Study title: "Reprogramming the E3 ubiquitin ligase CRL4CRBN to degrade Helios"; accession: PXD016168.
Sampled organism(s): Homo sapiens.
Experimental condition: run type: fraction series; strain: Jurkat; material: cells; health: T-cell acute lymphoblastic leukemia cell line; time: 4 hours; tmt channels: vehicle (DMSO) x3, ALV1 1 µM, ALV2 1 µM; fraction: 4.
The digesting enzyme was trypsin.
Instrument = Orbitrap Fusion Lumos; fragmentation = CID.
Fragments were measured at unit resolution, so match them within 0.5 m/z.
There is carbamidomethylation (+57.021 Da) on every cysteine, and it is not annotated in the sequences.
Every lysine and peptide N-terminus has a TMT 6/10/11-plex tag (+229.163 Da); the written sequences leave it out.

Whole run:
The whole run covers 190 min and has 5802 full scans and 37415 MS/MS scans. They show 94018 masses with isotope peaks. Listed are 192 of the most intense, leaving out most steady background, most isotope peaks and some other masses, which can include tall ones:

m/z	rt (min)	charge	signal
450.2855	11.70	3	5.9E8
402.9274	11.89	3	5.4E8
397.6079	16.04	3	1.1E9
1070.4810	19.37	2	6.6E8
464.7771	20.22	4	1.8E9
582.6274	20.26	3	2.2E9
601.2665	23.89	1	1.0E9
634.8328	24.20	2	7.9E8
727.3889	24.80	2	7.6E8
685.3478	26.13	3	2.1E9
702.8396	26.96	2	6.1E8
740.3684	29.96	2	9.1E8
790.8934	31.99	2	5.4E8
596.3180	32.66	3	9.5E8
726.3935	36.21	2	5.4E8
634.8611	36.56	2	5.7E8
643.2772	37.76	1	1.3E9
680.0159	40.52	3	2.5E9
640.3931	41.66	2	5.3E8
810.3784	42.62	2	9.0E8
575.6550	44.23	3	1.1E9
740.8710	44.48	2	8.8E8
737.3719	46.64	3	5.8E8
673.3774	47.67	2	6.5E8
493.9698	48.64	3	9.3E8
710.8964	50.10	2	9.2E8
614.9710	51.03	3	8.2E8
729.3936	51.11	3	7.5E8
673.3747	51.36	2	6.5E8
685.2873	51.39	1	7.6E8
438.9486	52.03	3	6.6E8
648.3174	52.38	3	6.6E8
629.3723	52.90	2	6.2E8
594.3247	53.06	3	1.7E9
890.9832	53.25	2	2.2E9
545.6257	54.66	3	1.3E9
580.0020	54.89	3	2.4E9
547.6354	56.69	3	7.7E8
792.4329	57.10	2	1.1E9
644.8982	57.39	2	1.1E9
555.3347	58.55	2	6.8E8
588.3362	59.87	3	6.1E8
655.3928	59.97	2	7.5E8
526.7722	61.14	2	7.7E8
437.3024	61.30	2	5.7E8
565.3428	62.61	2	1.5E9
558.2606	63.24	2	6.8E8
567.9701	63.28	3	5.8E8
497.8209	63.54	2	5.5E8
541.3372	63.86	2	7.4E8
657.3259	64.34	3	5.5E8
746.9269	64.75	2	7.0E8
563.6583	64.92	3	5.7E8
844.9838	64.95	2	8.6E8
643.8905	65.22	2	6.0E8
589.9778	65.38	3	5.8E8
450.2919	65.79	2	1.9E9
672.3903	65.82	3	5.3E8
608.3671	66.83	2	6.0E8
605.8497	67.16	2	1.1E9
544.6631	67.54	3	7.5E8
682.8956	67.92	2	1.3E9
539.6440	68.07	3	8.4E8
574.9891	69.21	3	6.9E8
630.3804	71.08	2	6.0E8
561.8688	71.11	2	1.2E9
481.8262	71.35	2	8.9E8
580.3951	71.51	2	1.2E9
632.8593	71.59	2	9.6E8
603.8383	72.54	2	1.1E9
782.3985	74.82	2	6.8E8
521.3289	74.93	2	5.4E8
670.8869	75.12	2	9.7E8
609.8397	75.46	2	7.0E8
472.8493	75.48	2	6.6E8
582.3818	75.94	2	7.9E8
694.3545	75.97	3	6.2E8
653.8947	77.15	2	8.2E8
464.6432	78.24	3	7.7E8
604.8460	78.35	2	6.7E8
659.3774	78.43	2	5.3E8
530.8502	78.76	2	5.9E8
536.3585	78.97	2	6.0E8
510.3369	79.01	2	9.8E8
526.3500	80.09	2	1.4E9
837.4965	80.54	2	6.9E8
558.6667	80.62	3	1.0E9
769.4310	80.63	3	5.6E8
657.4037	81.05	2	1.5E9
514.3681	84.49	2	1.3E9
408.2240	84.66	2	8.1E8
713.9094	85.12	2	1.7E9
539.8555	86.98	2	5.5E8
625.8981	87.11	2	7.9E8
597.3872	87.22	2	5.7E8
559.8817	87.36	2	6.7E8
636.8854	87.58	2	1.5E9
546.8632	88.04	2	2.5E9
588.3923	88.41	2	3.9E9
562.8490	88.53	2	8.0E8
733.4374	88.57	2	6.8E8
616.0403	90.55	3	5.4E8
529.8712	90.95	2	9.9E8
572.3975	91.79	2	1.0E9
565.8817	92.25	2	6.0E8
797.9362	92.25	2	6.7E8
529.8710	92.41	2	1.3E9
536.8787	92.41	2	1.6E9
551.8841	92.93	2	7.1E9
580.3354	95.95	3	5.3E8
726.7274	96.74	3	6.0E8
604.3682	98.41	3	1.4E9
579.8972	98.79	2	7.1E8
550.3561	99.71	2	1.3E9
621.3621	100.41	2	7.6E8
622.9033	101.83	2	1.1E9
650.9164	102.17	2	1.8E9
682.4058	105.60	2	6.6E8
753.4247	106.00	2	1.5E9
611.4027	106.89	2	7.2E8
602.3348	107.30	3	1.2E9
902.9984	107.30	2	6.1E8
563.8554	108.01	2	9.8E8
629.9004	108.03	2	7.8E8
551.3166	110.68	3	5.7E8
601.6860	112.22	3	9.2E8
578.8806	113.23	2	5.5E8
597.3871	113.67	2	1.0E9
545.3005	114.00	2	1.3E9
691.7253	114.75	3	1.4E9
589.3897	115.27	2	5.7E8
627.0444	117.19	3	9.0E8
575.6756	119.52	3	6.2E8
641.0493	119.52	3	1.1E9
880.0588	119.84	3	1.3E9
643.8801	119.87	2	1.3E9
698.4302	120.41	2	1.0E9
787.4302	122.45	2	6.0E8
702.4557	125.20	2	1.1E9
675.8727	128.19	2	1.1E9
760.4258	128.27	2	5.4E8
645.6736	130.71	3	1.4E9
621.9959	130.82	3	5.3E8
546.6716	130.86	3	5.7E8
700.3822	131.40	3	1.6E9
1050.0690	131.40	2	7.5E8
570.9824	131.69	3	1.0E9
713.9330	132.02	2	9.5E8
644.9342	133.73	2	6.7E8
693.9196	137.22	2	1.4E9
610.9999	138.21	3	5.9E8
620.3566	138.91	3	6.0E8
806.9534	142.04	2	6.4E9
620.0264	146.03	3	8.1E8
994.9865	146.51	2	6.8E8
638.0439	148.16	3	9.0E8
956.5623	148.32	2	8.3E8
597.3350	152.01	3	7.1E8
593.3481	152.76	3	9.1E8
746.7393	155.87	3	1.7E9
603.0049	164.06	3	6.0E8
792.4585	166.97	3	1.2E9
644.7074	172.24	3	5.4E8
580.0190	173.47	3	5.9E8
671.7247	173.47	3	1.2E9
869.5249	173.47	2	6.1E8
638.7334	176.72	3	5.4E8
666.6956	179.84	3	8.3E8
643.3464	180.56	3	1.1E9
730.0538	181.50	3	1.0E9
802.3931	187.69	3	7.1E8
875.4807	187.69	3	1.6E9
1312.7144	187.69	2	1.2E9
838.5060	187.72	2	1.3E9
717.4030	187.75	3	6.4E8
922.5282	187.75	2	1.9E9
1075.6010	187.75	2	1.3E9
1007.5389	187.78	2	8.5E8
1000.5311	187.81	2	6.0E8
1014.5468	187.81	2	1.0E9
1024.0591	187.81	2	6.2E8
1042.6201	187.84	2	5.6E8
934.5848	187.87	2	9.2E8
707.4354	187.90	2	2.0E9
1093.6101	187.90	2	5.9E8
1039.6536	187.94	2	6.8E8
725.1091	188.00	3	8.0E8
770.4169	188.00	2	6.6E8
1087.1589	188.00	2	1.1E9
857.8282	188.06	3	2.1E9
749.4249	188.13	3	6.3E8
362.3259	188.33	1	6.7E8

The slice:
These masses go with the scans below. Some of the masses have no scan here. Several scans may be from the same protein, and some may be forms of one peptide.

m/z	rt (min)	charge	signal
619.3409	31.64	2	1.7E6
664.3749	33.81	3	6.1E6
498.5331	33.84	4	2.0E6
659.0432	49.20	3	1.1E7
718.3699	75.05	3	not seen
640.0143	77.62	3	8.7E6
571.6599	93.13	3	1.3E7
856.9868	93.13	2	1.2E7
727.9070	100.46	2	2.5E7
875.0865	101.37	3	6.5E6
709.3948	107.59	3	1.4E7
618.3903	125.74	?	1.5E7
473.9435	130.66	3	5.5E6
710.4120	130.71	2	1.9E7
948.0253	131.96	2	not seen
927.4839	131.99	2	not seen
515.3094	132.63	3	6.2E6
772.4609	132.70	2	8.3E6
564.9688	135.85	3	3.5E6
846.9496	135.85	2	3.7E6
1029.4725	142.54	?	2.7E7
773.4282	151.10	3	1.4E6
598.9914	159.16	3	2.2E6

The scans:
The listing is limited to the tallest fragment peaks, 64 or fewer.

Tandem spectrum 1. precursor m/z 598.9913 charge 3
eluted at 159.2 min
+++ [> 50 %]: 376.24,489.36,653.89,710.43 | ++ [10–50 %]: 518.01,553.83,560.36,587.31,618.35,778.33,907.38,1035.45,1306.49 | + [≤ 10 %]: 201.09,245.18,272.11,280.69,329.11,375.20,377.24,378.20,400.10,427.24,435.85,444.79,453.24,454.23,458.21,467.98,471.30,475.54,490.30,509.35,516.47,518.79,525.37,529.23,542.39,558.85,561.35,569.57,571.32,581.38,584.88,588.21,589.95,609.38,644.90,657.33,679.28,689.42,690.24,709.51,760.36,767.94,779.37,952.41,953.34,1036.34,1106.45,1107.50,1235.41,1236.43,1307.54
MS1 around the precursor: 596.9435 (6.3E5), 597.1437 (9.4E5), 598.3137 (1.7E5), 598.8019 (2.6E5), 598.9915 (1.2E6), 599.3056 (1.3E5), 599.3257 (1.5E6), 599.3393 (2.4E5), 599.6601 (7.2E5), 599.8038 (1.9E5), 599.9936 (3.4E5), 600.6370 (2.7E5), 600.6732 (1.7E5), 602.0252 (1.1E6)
Assigned peaks: none
Leading candidate: unassigned

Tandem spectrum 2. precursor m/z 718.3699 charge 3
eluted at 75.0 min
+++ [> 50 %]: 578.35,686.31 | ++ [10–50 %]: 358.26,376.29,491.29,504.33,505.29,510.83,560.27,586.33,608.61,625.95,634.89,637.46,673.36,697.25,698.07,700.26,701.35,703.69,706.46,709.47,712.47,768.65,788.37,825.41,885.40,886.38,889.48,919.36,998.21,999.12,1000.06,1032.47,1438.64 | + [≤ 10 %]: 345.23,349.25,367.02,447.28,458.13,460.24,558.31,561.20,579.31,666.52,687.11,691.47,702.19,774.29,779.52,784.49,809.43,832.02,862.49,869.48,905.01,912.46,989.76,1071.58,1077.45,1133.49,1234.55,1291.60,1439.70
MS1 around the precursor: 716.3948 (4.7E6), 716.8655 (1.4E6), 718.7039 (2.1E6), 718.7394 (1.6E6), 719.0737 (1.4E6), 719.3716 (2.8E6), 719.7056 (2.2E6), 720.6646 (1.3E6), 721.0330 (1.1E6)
Assigned peaks:
* 376.29 = y1 +K
* 491.29 = y2 +D
* 578.35 = y3 +S
* 862.49 = y5 +FH
* 919.36 = y6 +G
* 460.24 = y6^2+
* 510.83 = y7^2+ +T
* 634.89 = y9^2+ +FT
* 784.49 = y12^2+ +SPD
* 905.01 = y14^2+ +LQ
* 345.23 = b1 +D
* 458.13 = b2 +L
* 586.33 = b3 +Q
* 673.36 = b4 +S
* 885.40 = b6 +PD
* 1032.47 = b7 +F
* 1133.49 = b8 +T
* 1234.55 = b9 +T
* 1291.60 = b10 +G
* 1438.64 = b11 +F
* 788.37 = b12^2+ +H
* 832.02 = b13^2+ +S
* 889.48 = b14^2+ +D
* 625.95 = y9-H2O^2+
* 637.46 = b10-H2O^2+
* 779.52 = b12-H2O^2+
* 358.26 = y1-H2O or y4^2+
* 558.31 = a3 or b8-H2O^2+
* 712.47 = parent-H2O^3+
* 579.31 = y3 iso1
* 886.38 = b6 iso1
* 1439.70 = b11 iso1
Leading candidate: DLQSPDFTTGFHSDK - 0.99
Protein: Inhibitor of Bruton tyrosine kinase (IBTK, Q9P2D0)

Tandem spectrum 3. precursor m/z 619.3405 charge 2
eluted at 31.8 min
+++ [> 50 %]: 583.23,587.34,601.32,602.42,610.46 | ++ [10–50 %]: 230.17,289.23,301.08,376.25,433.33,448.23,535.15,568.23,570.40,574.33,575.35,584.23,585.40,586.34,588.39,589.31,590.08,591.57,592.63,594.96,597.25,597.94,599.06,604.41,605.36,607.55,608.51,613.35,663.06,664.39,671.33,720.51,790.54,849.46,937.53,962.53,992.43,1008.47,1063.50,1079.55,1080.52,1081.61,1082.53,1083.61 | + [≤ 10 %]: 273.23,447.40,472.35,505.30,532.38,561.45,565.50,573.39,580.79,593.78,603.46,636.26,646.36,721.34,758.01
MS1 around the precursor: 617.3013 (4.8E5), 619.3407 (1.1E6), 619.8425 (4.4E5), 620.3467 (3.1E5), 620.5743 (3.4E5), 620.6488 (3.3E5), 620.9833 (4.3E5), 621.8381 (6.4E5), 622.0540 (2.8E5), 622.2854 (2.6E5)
Assigned peaks:
* 574.33 = y5
* 790.54 = y7 +SE
* 937.53 = y8 +F
* 448.23 = b2 +AF
* 664.39 = b4 +SE
* 849.46 = b6 +GQ
* 962.53 = b7 +I
* 1063.50 = b8 +T
* 646.36 = b4-H2O
* 273.23 = a1
* 610.46 = parent-H2O^2+
* 575.35 = y5 iso1
Leading candidate: AFSEGQITR - 0.99
Protein: Cell division cycle-associated 7-like protein (CDCA7L, Q96GN5)

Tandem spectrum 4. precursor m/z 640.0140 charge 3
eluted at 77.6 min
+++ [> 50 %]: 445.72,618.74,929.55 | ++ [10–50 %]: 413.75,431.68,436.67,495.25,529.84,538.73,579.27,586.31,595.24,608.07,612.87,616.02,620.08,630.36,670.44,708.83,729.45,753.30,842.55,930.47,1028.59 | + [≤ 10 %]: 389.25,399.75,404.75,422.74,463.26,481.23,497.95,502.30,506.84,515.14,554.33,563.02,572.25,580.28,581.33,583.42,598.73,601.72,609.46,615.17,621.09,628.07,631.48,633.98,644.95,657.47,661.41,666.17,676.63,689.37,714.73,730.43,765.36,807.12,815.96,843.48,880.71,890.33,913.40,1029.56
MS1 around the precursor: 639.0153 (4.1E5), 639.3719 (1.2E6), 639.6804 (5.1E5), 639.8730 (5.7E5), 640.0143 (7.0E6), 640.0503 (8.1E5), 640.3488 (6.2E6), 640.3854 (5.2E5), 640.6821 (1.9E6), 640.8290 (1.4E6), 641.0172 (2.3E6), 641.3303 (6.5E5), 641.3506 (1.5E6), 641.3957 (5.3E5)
Assigned peaks:
* 389.25 = y3 +TLR
* 502.30 = y4 +L
* 630.36 = y5 +Q
* 729.45 = y6 +V
* 842.55 = y7 +L
* 929.55 = y8 +S
* 1028.59 = y9 +V
* 583.42 = y10^2+ +H
* 670.44 = y12^2+ +SS
* 579.27 = b3 +SM(+15.99)D
* 753.30 = b5 +SS
* 890.33 = b6 +H
* 445.72 = b6^2+
* 495.25 = b7^2+ +V
* 538.73 = b8^2+ +S
* 595.24 = b9^2+ +L
* 644.95 = b10^2+ +V
* 708.83 = b11^2+ +Q
* 765.36 = b12^2+ +L
* 815.96 = b13^2+ +T
* 529.84 = b8-H2O^2+
* 586.31 = b9-H2O^2+
* 580.28 = b3 iso1
* 631.48 = y5 iso1
* 730.43 = y6 iso1
* 843.48 = y7 iso1
* 930.47 = y8 iso1
* 1029.56 = y9 iso1
Leading candidate: SM(+15.99)DSSHVSLVQLTLR - 0.99
Protein: Proliferating cell nuclear antigen (PCNA, P12004)

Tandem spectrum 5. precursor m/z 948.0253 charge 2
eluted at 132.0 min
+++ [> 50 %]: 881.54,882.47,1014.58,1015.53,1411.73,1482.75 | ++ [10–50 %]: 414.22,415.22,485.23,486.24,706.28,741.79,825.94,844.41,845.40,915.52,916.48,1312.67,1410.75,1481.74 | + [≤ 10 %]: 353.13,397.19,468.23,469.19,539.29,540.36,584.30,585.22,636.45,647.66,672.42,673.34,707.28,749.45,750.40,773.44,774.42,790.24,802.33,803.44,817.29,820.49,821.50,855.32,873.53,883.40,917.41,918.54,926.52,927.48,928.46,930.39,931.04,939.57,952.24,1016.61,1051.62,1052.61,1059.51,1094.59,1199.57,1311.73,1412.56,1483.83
Assigned peaks:
* 414.22 = y4
* 485.23 = y5 +A
* 584.30 = y6 +V
* 881.54 = y9 +PSL
* 1051.62 = y11 +VA
* 415.22 = b2 +QG
* 672.42 = b4 +QE
* 773.44 = b5 +T
* 844.41 = b6 +A
* 1014.58 = b8 +VA
* 1311.73 = b11 +PSL
* 1410.75 = b12 +V
* 1481.74 = b13 +A
* 468.23 = y5-NH3
* 926.52 = b7-NH3
* 1094.59 = b9-NH3
* 915.52 = a7
* 486.24 = y5 iso1
* 845.40 = b6 iso1
Leading candidate: QGQETAVAPSLVAPALN - 0.99
Protein: Microtubule-associated protein RP/EB family member 1 (MAPRE1, Q15691)

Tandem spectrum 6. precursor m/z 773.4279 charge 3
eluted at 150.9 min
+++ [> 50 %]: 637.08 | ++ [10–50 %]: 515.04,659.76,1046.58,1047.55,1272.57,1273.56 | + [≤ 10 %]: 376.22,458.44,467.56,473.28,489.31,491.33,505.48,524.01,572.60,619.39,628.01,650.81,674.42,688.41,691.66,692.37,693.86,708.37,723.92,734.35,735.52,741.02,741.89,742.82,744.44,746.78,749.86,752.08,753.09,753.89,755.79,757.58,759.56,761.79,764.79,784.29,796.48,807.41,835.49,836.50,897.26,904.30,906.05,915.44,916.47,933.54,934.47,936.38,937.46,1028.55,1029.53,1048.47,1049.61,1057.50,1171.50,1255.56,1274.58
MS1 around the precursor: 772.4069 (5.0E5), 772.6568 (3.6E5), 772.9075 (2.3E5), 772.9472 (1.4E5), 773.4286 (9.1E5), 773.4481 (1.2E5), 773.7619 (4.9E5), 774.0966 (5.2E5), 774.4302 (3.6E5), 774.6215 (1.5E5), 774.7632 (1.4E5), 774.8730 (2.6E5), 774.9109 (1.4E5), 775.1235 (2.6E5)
Assigned peaks:
* 376.22 = y1 +K
* 619.39 = y3 +QD
* 734.35 = y4 +D
* 835.49 = y5 +T
* 936.38 = y6 +T
* 1272.57 = y10
* 637.08 = y10^2+
* 674.42 = b4
* 933.54 = b7 +SAT
* 1046.58 = b8 +L
* 473.28 = y2-H2O
* 1255.56 = y10-NH3
* 628.01 = y10-H2O^2+
* 915.44 = b7-H2O
* 1028.55 = b8-H2O
* 916.47 = b7-H2O iso1
* 1029.53 = b8-H2O iso1
* 1047.55 = b8 iso1
Leading candidate: MLSLSATLPPAATTDQDK - 0.99
Protein: C2 domain-containing protein 3 (C2CD3, Q4AC94)

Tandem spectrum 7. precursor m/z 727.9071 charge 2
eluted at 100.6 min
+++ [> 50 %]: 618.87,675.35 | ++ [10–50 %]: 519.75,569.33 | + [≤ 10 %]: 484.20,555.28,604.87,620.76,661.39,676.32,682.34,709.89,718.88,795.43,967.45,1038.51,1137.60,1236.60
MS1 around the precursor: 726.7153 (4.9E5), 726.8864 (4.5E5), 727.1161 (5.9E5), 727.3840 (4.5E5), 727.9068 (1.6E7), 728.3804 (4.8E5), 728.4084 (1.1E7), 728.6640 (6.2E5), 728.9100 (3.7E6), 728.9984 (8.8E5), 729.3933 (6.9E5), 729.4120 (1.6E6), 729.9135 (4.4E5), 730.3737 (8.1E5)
Assigned peaks:
* 682.34 = b4
* 795.43 = b5 +I
* 967.45 = b7 +GD
* 484.20 = b7^2+
* 1038.51 = b8 +A
* 519.75 = b8^2+
* 1137.60 = b9 +V
* 569.33 = b9^2+
* 1236.60 = b10 +V
* 618.87 = b10^2+
* 675.35 = b11^2+ +I
* 718.88 = parent-H2O^2+
Leading candidate: DLSHIGDAVVIS - 0.99
Protein: Proliferating cell nuclear antigen (PCNA, P12004)

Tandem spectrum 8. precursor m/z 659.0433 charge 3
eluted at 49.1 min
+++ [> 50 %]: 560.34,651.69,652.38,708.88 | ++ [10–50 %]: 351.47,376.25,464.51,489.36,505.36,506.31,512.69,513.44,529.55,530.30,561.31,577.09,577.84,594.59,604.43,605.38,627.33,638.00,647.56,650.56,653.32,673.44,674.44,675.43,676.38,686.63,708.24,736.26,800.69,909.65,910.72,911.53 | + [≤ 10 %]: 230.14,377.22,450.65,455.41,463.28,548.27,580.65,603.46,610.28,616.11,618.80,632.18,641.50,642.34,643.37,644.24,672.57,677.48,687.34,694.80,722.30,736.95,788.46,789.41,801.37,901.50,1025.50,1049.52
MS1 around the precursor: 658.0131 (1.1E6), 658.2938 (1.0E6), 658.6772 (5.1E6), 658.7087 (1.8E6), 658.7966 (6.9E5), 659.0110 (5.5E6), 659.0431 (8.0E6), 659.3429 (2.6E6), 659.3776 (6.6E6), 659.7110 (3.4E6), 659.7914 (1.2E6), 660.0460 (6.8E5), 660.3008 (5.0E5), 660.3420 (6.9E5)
Assigned peaks:
* 376.25 = y1 +K
* 463.28 = y2 +S
* 560.34 = y3 +P
* 673.44 = y4 +L
* 788.46 = y5 +D
* 638.00 = y9^2+
* 694.80 = y10^2+ +N
* 351.47 = b2^2+ +KN
* 464.51 = b4^2+ +PE
* 530.30 = b5^2+ +M
* 594.59 = b6^2+ +E
* 651.69 = b7^2+ +D
* 708.24 = b8^2+ +L
* 800.69 = b10^2+ +PS
* 377.22 = y1 iso1
* 561.31 = y3 iso1
Leading candidate: KNPEMEDLPSK - 0.99
Protein: Nuclear valosin-containing protein-like (NVL, O15381)

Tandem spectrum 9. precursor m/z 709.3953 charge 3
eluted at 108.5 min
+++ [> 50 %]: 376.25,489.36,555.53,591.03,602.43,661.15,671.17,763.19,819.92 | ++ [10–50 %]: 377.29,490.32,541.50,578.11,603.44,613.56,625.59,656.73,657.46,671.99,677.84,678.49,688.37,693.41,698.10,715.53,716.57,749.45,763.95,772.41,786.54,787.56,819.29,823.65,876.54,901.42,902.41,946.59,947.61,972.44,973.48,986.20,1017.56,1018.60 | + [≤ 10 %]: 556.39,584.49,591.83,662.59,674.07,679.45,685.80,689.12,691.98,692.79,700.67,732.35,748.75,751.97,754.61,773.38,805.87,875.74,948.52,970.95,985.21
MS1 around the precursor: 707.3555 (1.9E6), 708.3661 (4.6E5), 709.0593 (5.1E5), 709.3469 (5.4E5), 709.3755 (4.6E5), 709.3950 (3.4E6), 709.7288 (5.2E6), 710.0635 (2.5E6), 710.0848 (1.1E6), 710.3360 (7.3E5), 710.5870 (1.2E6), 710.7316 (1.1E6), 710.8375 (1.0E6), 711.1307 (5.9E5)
Assigned peaks:
* 376.25 = y1 +K
* 489.36 = y2 +I
* 602.43 = y3 +L
* 715.53 = y4 +I
* 786.54 = y5 +A
* 946.59 = y6 +C
* 1017.56 = y7 +A
* 578.11 = y8^2+ +H
* 613.56 = y9^2+ +A
* 677.84 = y10^2+ +E
* 657.46 = b4
* 772.41 = b5 +D
* 901.42 = b6 +E
* 972.44 = b7 +A
* 555.53 = b8^2+ +H
* 591.03 = b9^2+ +A
* 671.17 = b10^2+ +C
* 763.19 = b12^2+ +AI
* 584.49 = y3-H2O
* 377.29 = y1 iso1
* 490.32 = y2 iso1
* 603.44 = y3 iso1
* 773.38 = b5 iso1
Leading candidate: NLAEDEAHACAILIK - 0.99
Protein: Lethal(2) giant larvae protein homolog 1 (LLGL1, Q15334)

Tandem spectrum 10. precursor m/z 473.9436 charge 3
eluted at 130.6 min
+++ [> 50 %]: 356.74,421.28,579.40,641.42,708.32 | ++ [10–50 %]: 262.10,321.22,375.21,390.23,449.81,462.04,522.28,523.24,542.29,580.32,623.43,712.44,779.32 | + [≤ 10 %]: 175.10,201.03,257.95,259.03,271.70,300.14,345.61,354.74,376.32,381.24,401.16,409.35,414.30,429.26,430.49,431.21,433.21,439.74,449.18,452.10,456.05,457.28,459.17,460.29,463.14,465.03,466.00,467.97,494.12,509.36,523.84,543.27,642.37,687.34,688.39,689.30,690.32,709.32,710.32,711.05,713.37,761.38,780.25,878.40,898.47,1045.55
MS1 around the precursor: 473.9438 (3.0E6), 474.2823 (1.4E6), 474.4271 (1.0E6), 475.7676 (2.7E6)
Assigned peaks:
* 175.10 = y1 +R
* 262.10 = y2 +S
* 375.21 = y3 +I
* 522.28 = y4 +F
* 579.40 = y5 +G
* 708.32 = y6 +E
* 354.74 = y6^2+
* 779.32 = y7 +A
* 390.23 = y7^2+
* 878.40 = y8 +V
* 439.74 = y8^2+
* 414.30 = b2 +AL
* 542.29 = b3 +Q
* 641.42 = b4 +V
* 321.22 = b4^2+
* 712.44 = b5 +A
* 356.74 = b5^2+
* 421.28 = b6^2+ +E
* 898.47 = b7 +G
* 449.81 = b7^2+
* 1045.55 = b8 +F
* 345.61 = y6-H2O^2+
* 381.24 = y7-H2O^2+
* 623.43 = b10^2+ or b4-H2O
* 376.32 = y3 iso1
* 543.27 = b3 iso1
* 580.32 = y5 iso1
* 642.37 = b4 iso1
* 709.32 = y6 iso1
* 713.37 = b5 iso1
* 780.25 = y7 iso1
Leading candidate: ALQVAEGFISR - 0.99
Protein: Macrophage-capping protein (CAPG, P40121)

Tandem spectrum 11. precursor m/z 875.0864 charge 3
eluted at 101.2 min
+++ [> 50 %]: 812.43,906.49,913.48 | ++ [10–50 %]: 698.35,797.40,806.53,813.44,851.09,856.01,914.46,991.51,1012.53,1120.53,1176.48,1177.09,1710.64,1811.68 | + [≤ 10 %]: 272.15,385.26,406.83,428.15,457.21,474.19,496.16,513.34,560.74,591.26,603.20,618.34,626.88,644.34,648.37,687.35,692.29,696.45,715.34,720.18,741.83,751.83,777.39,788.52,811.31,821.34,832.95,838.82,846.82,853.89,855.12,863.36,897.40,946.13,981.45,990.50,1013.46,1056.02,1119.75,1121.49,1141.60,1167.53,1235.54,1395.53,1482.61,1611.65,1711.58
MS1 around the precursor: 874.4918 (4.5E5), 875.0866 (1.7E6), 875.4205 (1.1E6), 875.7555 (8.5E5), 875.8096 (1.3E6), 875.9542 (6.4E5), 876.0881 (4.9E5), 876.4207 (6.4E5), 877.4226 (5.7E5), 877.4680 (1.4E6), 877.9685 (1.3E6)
Assigned peaks:
* 272.15 = y2 +PR
* 385.26 = y3 +I
* 513.34 = y4 +Q
* 644.34 = y5 +M
* 715.34 = y6 +A
* 812.43 = y7 +P
* 406.83 = y7^2+
* 913.48 = y8 +T
* 457.21 = y8^2+
* 1012.53 = y9 +V
* 1141.60 = y10 +E
* 648.37 = b4
* 777.39 = b5 +E
* 991.51 = b7 +TL
* 1120.53 = b8 +E
* 1235.54 = b9 +D
* 1395.53 = b10 +C
* 1482.61 = b11 +S
* 741.83 = b11^2+
* 1611.65 = b12 +E
* 806.53 = b12^2+
* 1710.64 = b13 +V
* 856.01 = b13^2+
* 1811.68 = b14 +T
* 906.49 = b14^2+
* 990.50 = b16^2+ +PA
* 1056.02 = b17^2+ +M
* 1176.48 = b19^2+ +QI
* 797.40 = b12-H2O^2+
* 846.82 = b13-H2O^2+
* 897.40 = b14-H2O^2+
* 981.45 = b16-H2O^2+
* 1167.53 = b19-H2O^2+
* 698.35 = b10^2+ or y6-NH3
* 813.44 = y7 iso1
* 914.46 = y8 iso1
* 1013.46 = y9 iso1
* 1121.49 = b8 iso1
* 1711.58 = b13 iso1
Leading candidate: TTSEETLEDCSEVTPAMQIPR - 0.99
Protein: PR domain zinc finger protein 2 (PRDM2, Q13029)

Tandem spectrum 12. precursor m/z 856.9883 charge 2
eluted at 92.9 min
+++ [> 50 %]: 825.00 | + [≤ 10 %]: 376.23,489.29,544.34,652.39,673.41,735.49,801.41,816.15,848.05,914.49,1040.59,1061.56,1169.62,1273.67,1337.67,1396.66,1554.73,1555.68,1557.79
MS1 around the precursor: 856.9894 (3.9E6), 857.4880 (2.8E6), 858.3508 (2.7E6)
Assigned peaks:
* 376.23 = y1 +K
* 489.29 = y2 +I
* 652.39 = y3 +Y
* 544.34 = b4
* 673.41 = b5 +E
* 801.41 = b6 +Q
* 914.49 = b7 +L
* 1061.56 = b8 +M(+15.99)
* 1337.67 = b10 +YI
* 848.05 = parent-H2O^2+
Leading candidate: SAGVEQLM(+15.99)YIK - 0.90
Protein: Protein FAM50A (FAM50A, Q14320)

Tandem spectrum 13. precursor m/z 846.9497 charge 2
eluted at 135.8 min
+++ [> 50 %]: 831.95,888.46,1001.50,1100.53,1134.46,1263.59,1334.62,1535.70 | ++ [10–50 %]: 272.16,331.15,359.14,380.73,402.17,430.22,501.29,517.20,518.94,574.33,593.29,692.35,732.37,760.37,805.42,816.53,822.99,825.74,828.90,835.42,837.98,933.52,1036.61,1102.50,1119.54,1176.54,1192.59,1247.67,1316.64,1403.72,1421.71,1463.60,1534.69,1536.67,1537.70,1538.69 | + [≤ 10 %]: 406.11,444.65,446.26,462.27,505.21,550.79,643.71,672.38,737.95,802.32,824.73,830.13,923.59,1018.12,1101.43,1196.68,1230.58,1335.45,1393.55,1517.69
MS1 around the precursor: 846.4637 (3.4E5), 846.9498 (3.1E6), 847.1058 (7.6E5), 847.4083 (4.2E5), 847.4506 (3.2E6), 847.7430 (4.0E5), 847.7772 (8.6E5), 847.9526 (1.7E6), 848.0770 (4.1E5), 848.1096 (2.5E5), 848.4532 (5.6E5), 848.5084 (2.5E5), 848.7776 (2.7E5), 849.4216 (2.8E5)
Assigned peaks:
* 272.16 = y2 +PR
* 446.26 = y4 +SS
* 593.29 = y5 +F
* 692.35 = y6 +V
* 805.42 = y7 +L
* 933.52 = y8 +Q
* 1119.54 = y9 +W
* 1176.54 = y10 +G
* 1263.59 = y11 +S
* 1334.62 = y12 +A
* 430.22 = b2 +EA
* 517.20 = b3 +S
* 574.33 = b4 +G
* 760.37 = b5 +W
* 888.46 = b6 +Q
* 1001.50 = b7 +L
* 1100.53 = b8 +V
* 1247.67 = b9 +F
* 1421.71 = b11 +SS
* 1102.50 = y9-NH3
* 1230.58 = b9-NH3
* 1403.72 = b11-H2O
* 331.15 = a1
* 402.17 = a2
* 732.37 = a5
* 1393.55 = a11
* 359.14 = y3 or b1
* 1316.64 = b10-H2O or y12-H2O
* 837.98 = parent-H2O^2+
* 1101.43 = b8 iso1
* 1335.45 = y12 iso1
Leading candidate: EASGWQLVFSSPR - 0.99
Protein: SH3KBP1-binding protein 1 (SHKBP1, Q8TBC3)

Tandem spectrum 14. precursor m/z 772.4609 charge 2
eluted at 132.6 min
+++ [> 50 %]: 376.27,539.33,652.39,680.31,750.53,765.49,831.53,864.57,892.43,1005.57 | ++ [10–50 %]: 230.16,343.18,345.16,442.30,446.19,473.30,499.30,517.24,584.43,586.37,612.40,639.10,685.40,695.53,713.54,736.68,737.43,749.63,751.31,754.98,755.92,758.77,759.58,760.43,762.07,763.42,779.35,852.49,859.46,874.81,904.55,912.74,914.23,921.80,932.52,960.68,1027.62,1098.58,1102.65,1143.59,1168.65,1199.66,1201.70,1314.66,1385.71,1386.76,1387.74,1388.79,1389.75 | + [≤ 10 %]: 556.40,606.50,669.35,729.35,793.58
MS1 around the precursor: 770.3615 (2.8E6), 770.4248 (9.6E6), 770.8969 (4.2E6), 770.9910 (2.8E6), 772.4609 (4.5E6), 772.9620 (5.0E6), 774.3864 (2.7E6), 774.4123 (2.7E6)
Assigned peaks:
* 376.27 = y1 +K
* 539.33 = y2 +Y
* 652.39 = y3 +L
* 765.49 = y4 +L
* 864.57 = y5 +V
* 1027.62 = y6 +Y
* 1098.58 = y7 +A
* 1199.66 = y8 +T
* 345.16 = b1 +D
* 446.19 = b2 +T
* 517.24 = b3 +A
* 680.31 = b4 +Y
* 779.35 = b5 +V
* 892.43 = b6 +L
* 1005.57 = b7 +L
* 1168.65 = b8 +Y
* 499.30 = b3-H2O
* 763.42 = parent-H2O^2+
Leading candidate: DTAYVLLYK - 0.99
Protein: Ubiquitin carboxyl-terminal hydrolase 38 (USP38, Q8NB14)

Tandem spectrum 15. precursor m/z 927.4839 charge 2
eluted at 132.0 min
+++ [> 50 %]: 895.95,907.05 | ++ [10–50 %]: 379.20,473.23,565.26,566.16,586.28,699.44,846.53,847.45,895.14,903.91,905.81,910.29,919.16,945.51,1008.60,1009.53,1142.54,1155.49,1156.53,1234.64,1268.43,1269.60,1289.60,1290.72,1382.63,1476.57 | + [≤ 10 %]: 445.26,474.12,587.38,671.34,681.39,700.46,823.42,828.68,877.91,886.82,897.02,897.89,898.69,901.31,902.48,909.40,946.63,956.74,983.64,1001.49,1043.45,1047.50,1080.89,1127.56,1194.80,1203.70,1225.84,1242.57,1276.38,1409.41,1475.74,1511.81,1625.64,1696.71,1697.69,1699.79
Assigned peaks:
* 379.20 = y3 +GFR
* 565.26 = y5 +GE
* 909.40 = y8 +TQD
* 1155.49 = y10 +FV
* 473.23 = b2 +NE
* 586.28 = b3 +I
* 699.44 = b4 +L
* 846.53 = b5 +F
* 945.51 = b6 +V
* 1289.60 = b9 +TQD
* 1475.74 = b11 +GE
* 681.39 = b4-H2O
* 1156.53 = b8-H2O
* 445.26 = a2
* 671.34 = a4
* 474.12 = b2 iso1
* 587.38 = b3 iso1
* 700.46 = b4 iso1
* 946.63 = b6 iso1
Leading candidate: NEILFVTQDGEGFR - 0.99
Protein: Inhibitor of Bruton tyrosine kinase (IBTK, Q9P2D0)

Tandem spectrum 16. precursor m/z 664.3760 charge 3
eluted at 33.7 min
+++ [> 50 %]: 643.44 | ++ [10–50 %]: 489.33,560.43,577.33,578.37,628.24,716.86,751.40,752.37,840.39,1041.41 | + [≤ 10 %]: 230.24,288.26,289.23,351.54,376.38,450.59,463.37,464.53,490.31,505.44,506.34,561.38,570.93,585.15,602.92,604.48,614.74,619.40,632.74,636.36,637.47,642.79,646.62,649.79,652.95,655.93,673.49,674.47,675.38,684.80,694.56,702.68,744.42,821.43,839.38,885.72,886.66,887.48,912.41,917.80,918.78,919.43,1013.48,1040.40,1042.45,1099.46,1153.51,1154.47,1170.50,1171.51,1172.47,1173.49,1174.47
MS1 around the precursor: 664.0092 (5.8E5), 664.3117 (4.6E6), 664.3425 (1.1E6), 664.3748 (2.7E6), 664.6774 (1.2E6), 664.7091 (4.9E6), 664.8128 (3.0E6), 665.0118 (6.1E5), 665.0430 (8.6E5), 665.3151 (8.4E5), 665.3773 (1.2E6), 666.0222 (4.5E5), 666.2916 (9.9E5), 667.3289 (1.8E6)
Relative to scan 8, the neutral mass is about 16.00 Da heavier. Shared peaks include that scan's b4^2+, y1 and y3.
Assigned peaks:
* 376.38 = y1 +K
* 560.43 = y3 +PS
* 464.53 = b4^2+
* 716.86 = b8^2+
* 561.38 = y3 iso1
Leading candidate: KNPEM(+15.99)EDLPSK - 0.90
Protein: Nuclear valosin-containing protein-like (NVL, O15381)

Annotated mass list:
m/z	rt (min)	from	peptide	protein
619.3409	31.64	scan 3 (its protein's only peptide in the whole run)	AFSEGQITR	CDCA7L (rests on one peptide)
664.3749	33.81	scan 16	KNPEM(+15.99)EDLPSK	NVL
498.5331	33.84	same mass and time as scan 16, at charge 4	KNPEM(+15.99)EDLPSK	NVL
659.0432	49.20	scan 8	KNPEMEDLPSK	NVL
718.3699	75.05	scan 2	DLQSPDFTTGFHSDK	IBTK
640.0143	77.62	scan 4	SM(+15.99)DSSHVSLVQLTLR	PCNA
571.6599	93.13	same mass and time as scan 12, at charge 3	SAGVEQLM(+15.99)YIK	FAM50A
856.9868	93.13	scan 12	SAGVEQLM(+15.99)YIK	FAM50A
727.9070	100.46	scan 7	DLSHIGDAVVIS	PCNA
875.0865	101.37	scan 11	TTSEETLEDCSEVTPAMQIPR	PRDM2
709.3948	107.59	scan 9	NLAEDEAHACAILIK	LLGL1
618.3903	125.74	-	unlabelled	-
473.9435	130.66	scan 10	ALQVAEGFISR	CAPG
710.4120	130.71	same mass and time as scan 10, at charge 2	ALQVAEGFISR	CAPG
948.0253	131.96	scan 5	QGQETAVAPSLVAPALN	MAPRE1
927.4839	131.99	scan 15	NEILFVTQDGEGFR	IBTK
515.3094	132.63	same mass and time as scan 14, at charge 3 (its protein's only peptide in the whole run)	DTAYVLLYK	USP38 (rests on one peptide)
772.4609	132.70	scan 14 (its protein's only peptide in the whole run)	DTAYVLLYK	USP38 (rests on one peptide)
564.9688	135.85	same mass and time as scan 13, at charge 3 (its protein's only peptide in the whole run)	EASGWQLVFSSPR	SHKBP1 (rests on one peptide)
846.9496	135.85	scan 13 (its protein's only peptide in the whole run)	EASGWQLVFSSPR	SHKBP1 (rests on one peptide)
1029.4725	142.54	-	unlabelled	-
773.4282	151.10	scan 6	MLSLSATLPPAATTDQDK	C2CD3
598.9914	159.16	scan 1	unlabelled	-

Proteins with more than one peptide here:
- Scans 2 and 15: 2 peptides of Inhibitor of Bruton tyrosine kinase (IBTK, Q9P2D0). These scans cover residues 448-461 and 1042-1056 of its 1353 residues.
- Scans 4 and 7: 2 peptides of Proliferating cell nuclear antigen (PCNA, P12004). These scans cover residues 39-53 and 150-161 of its 261 residues.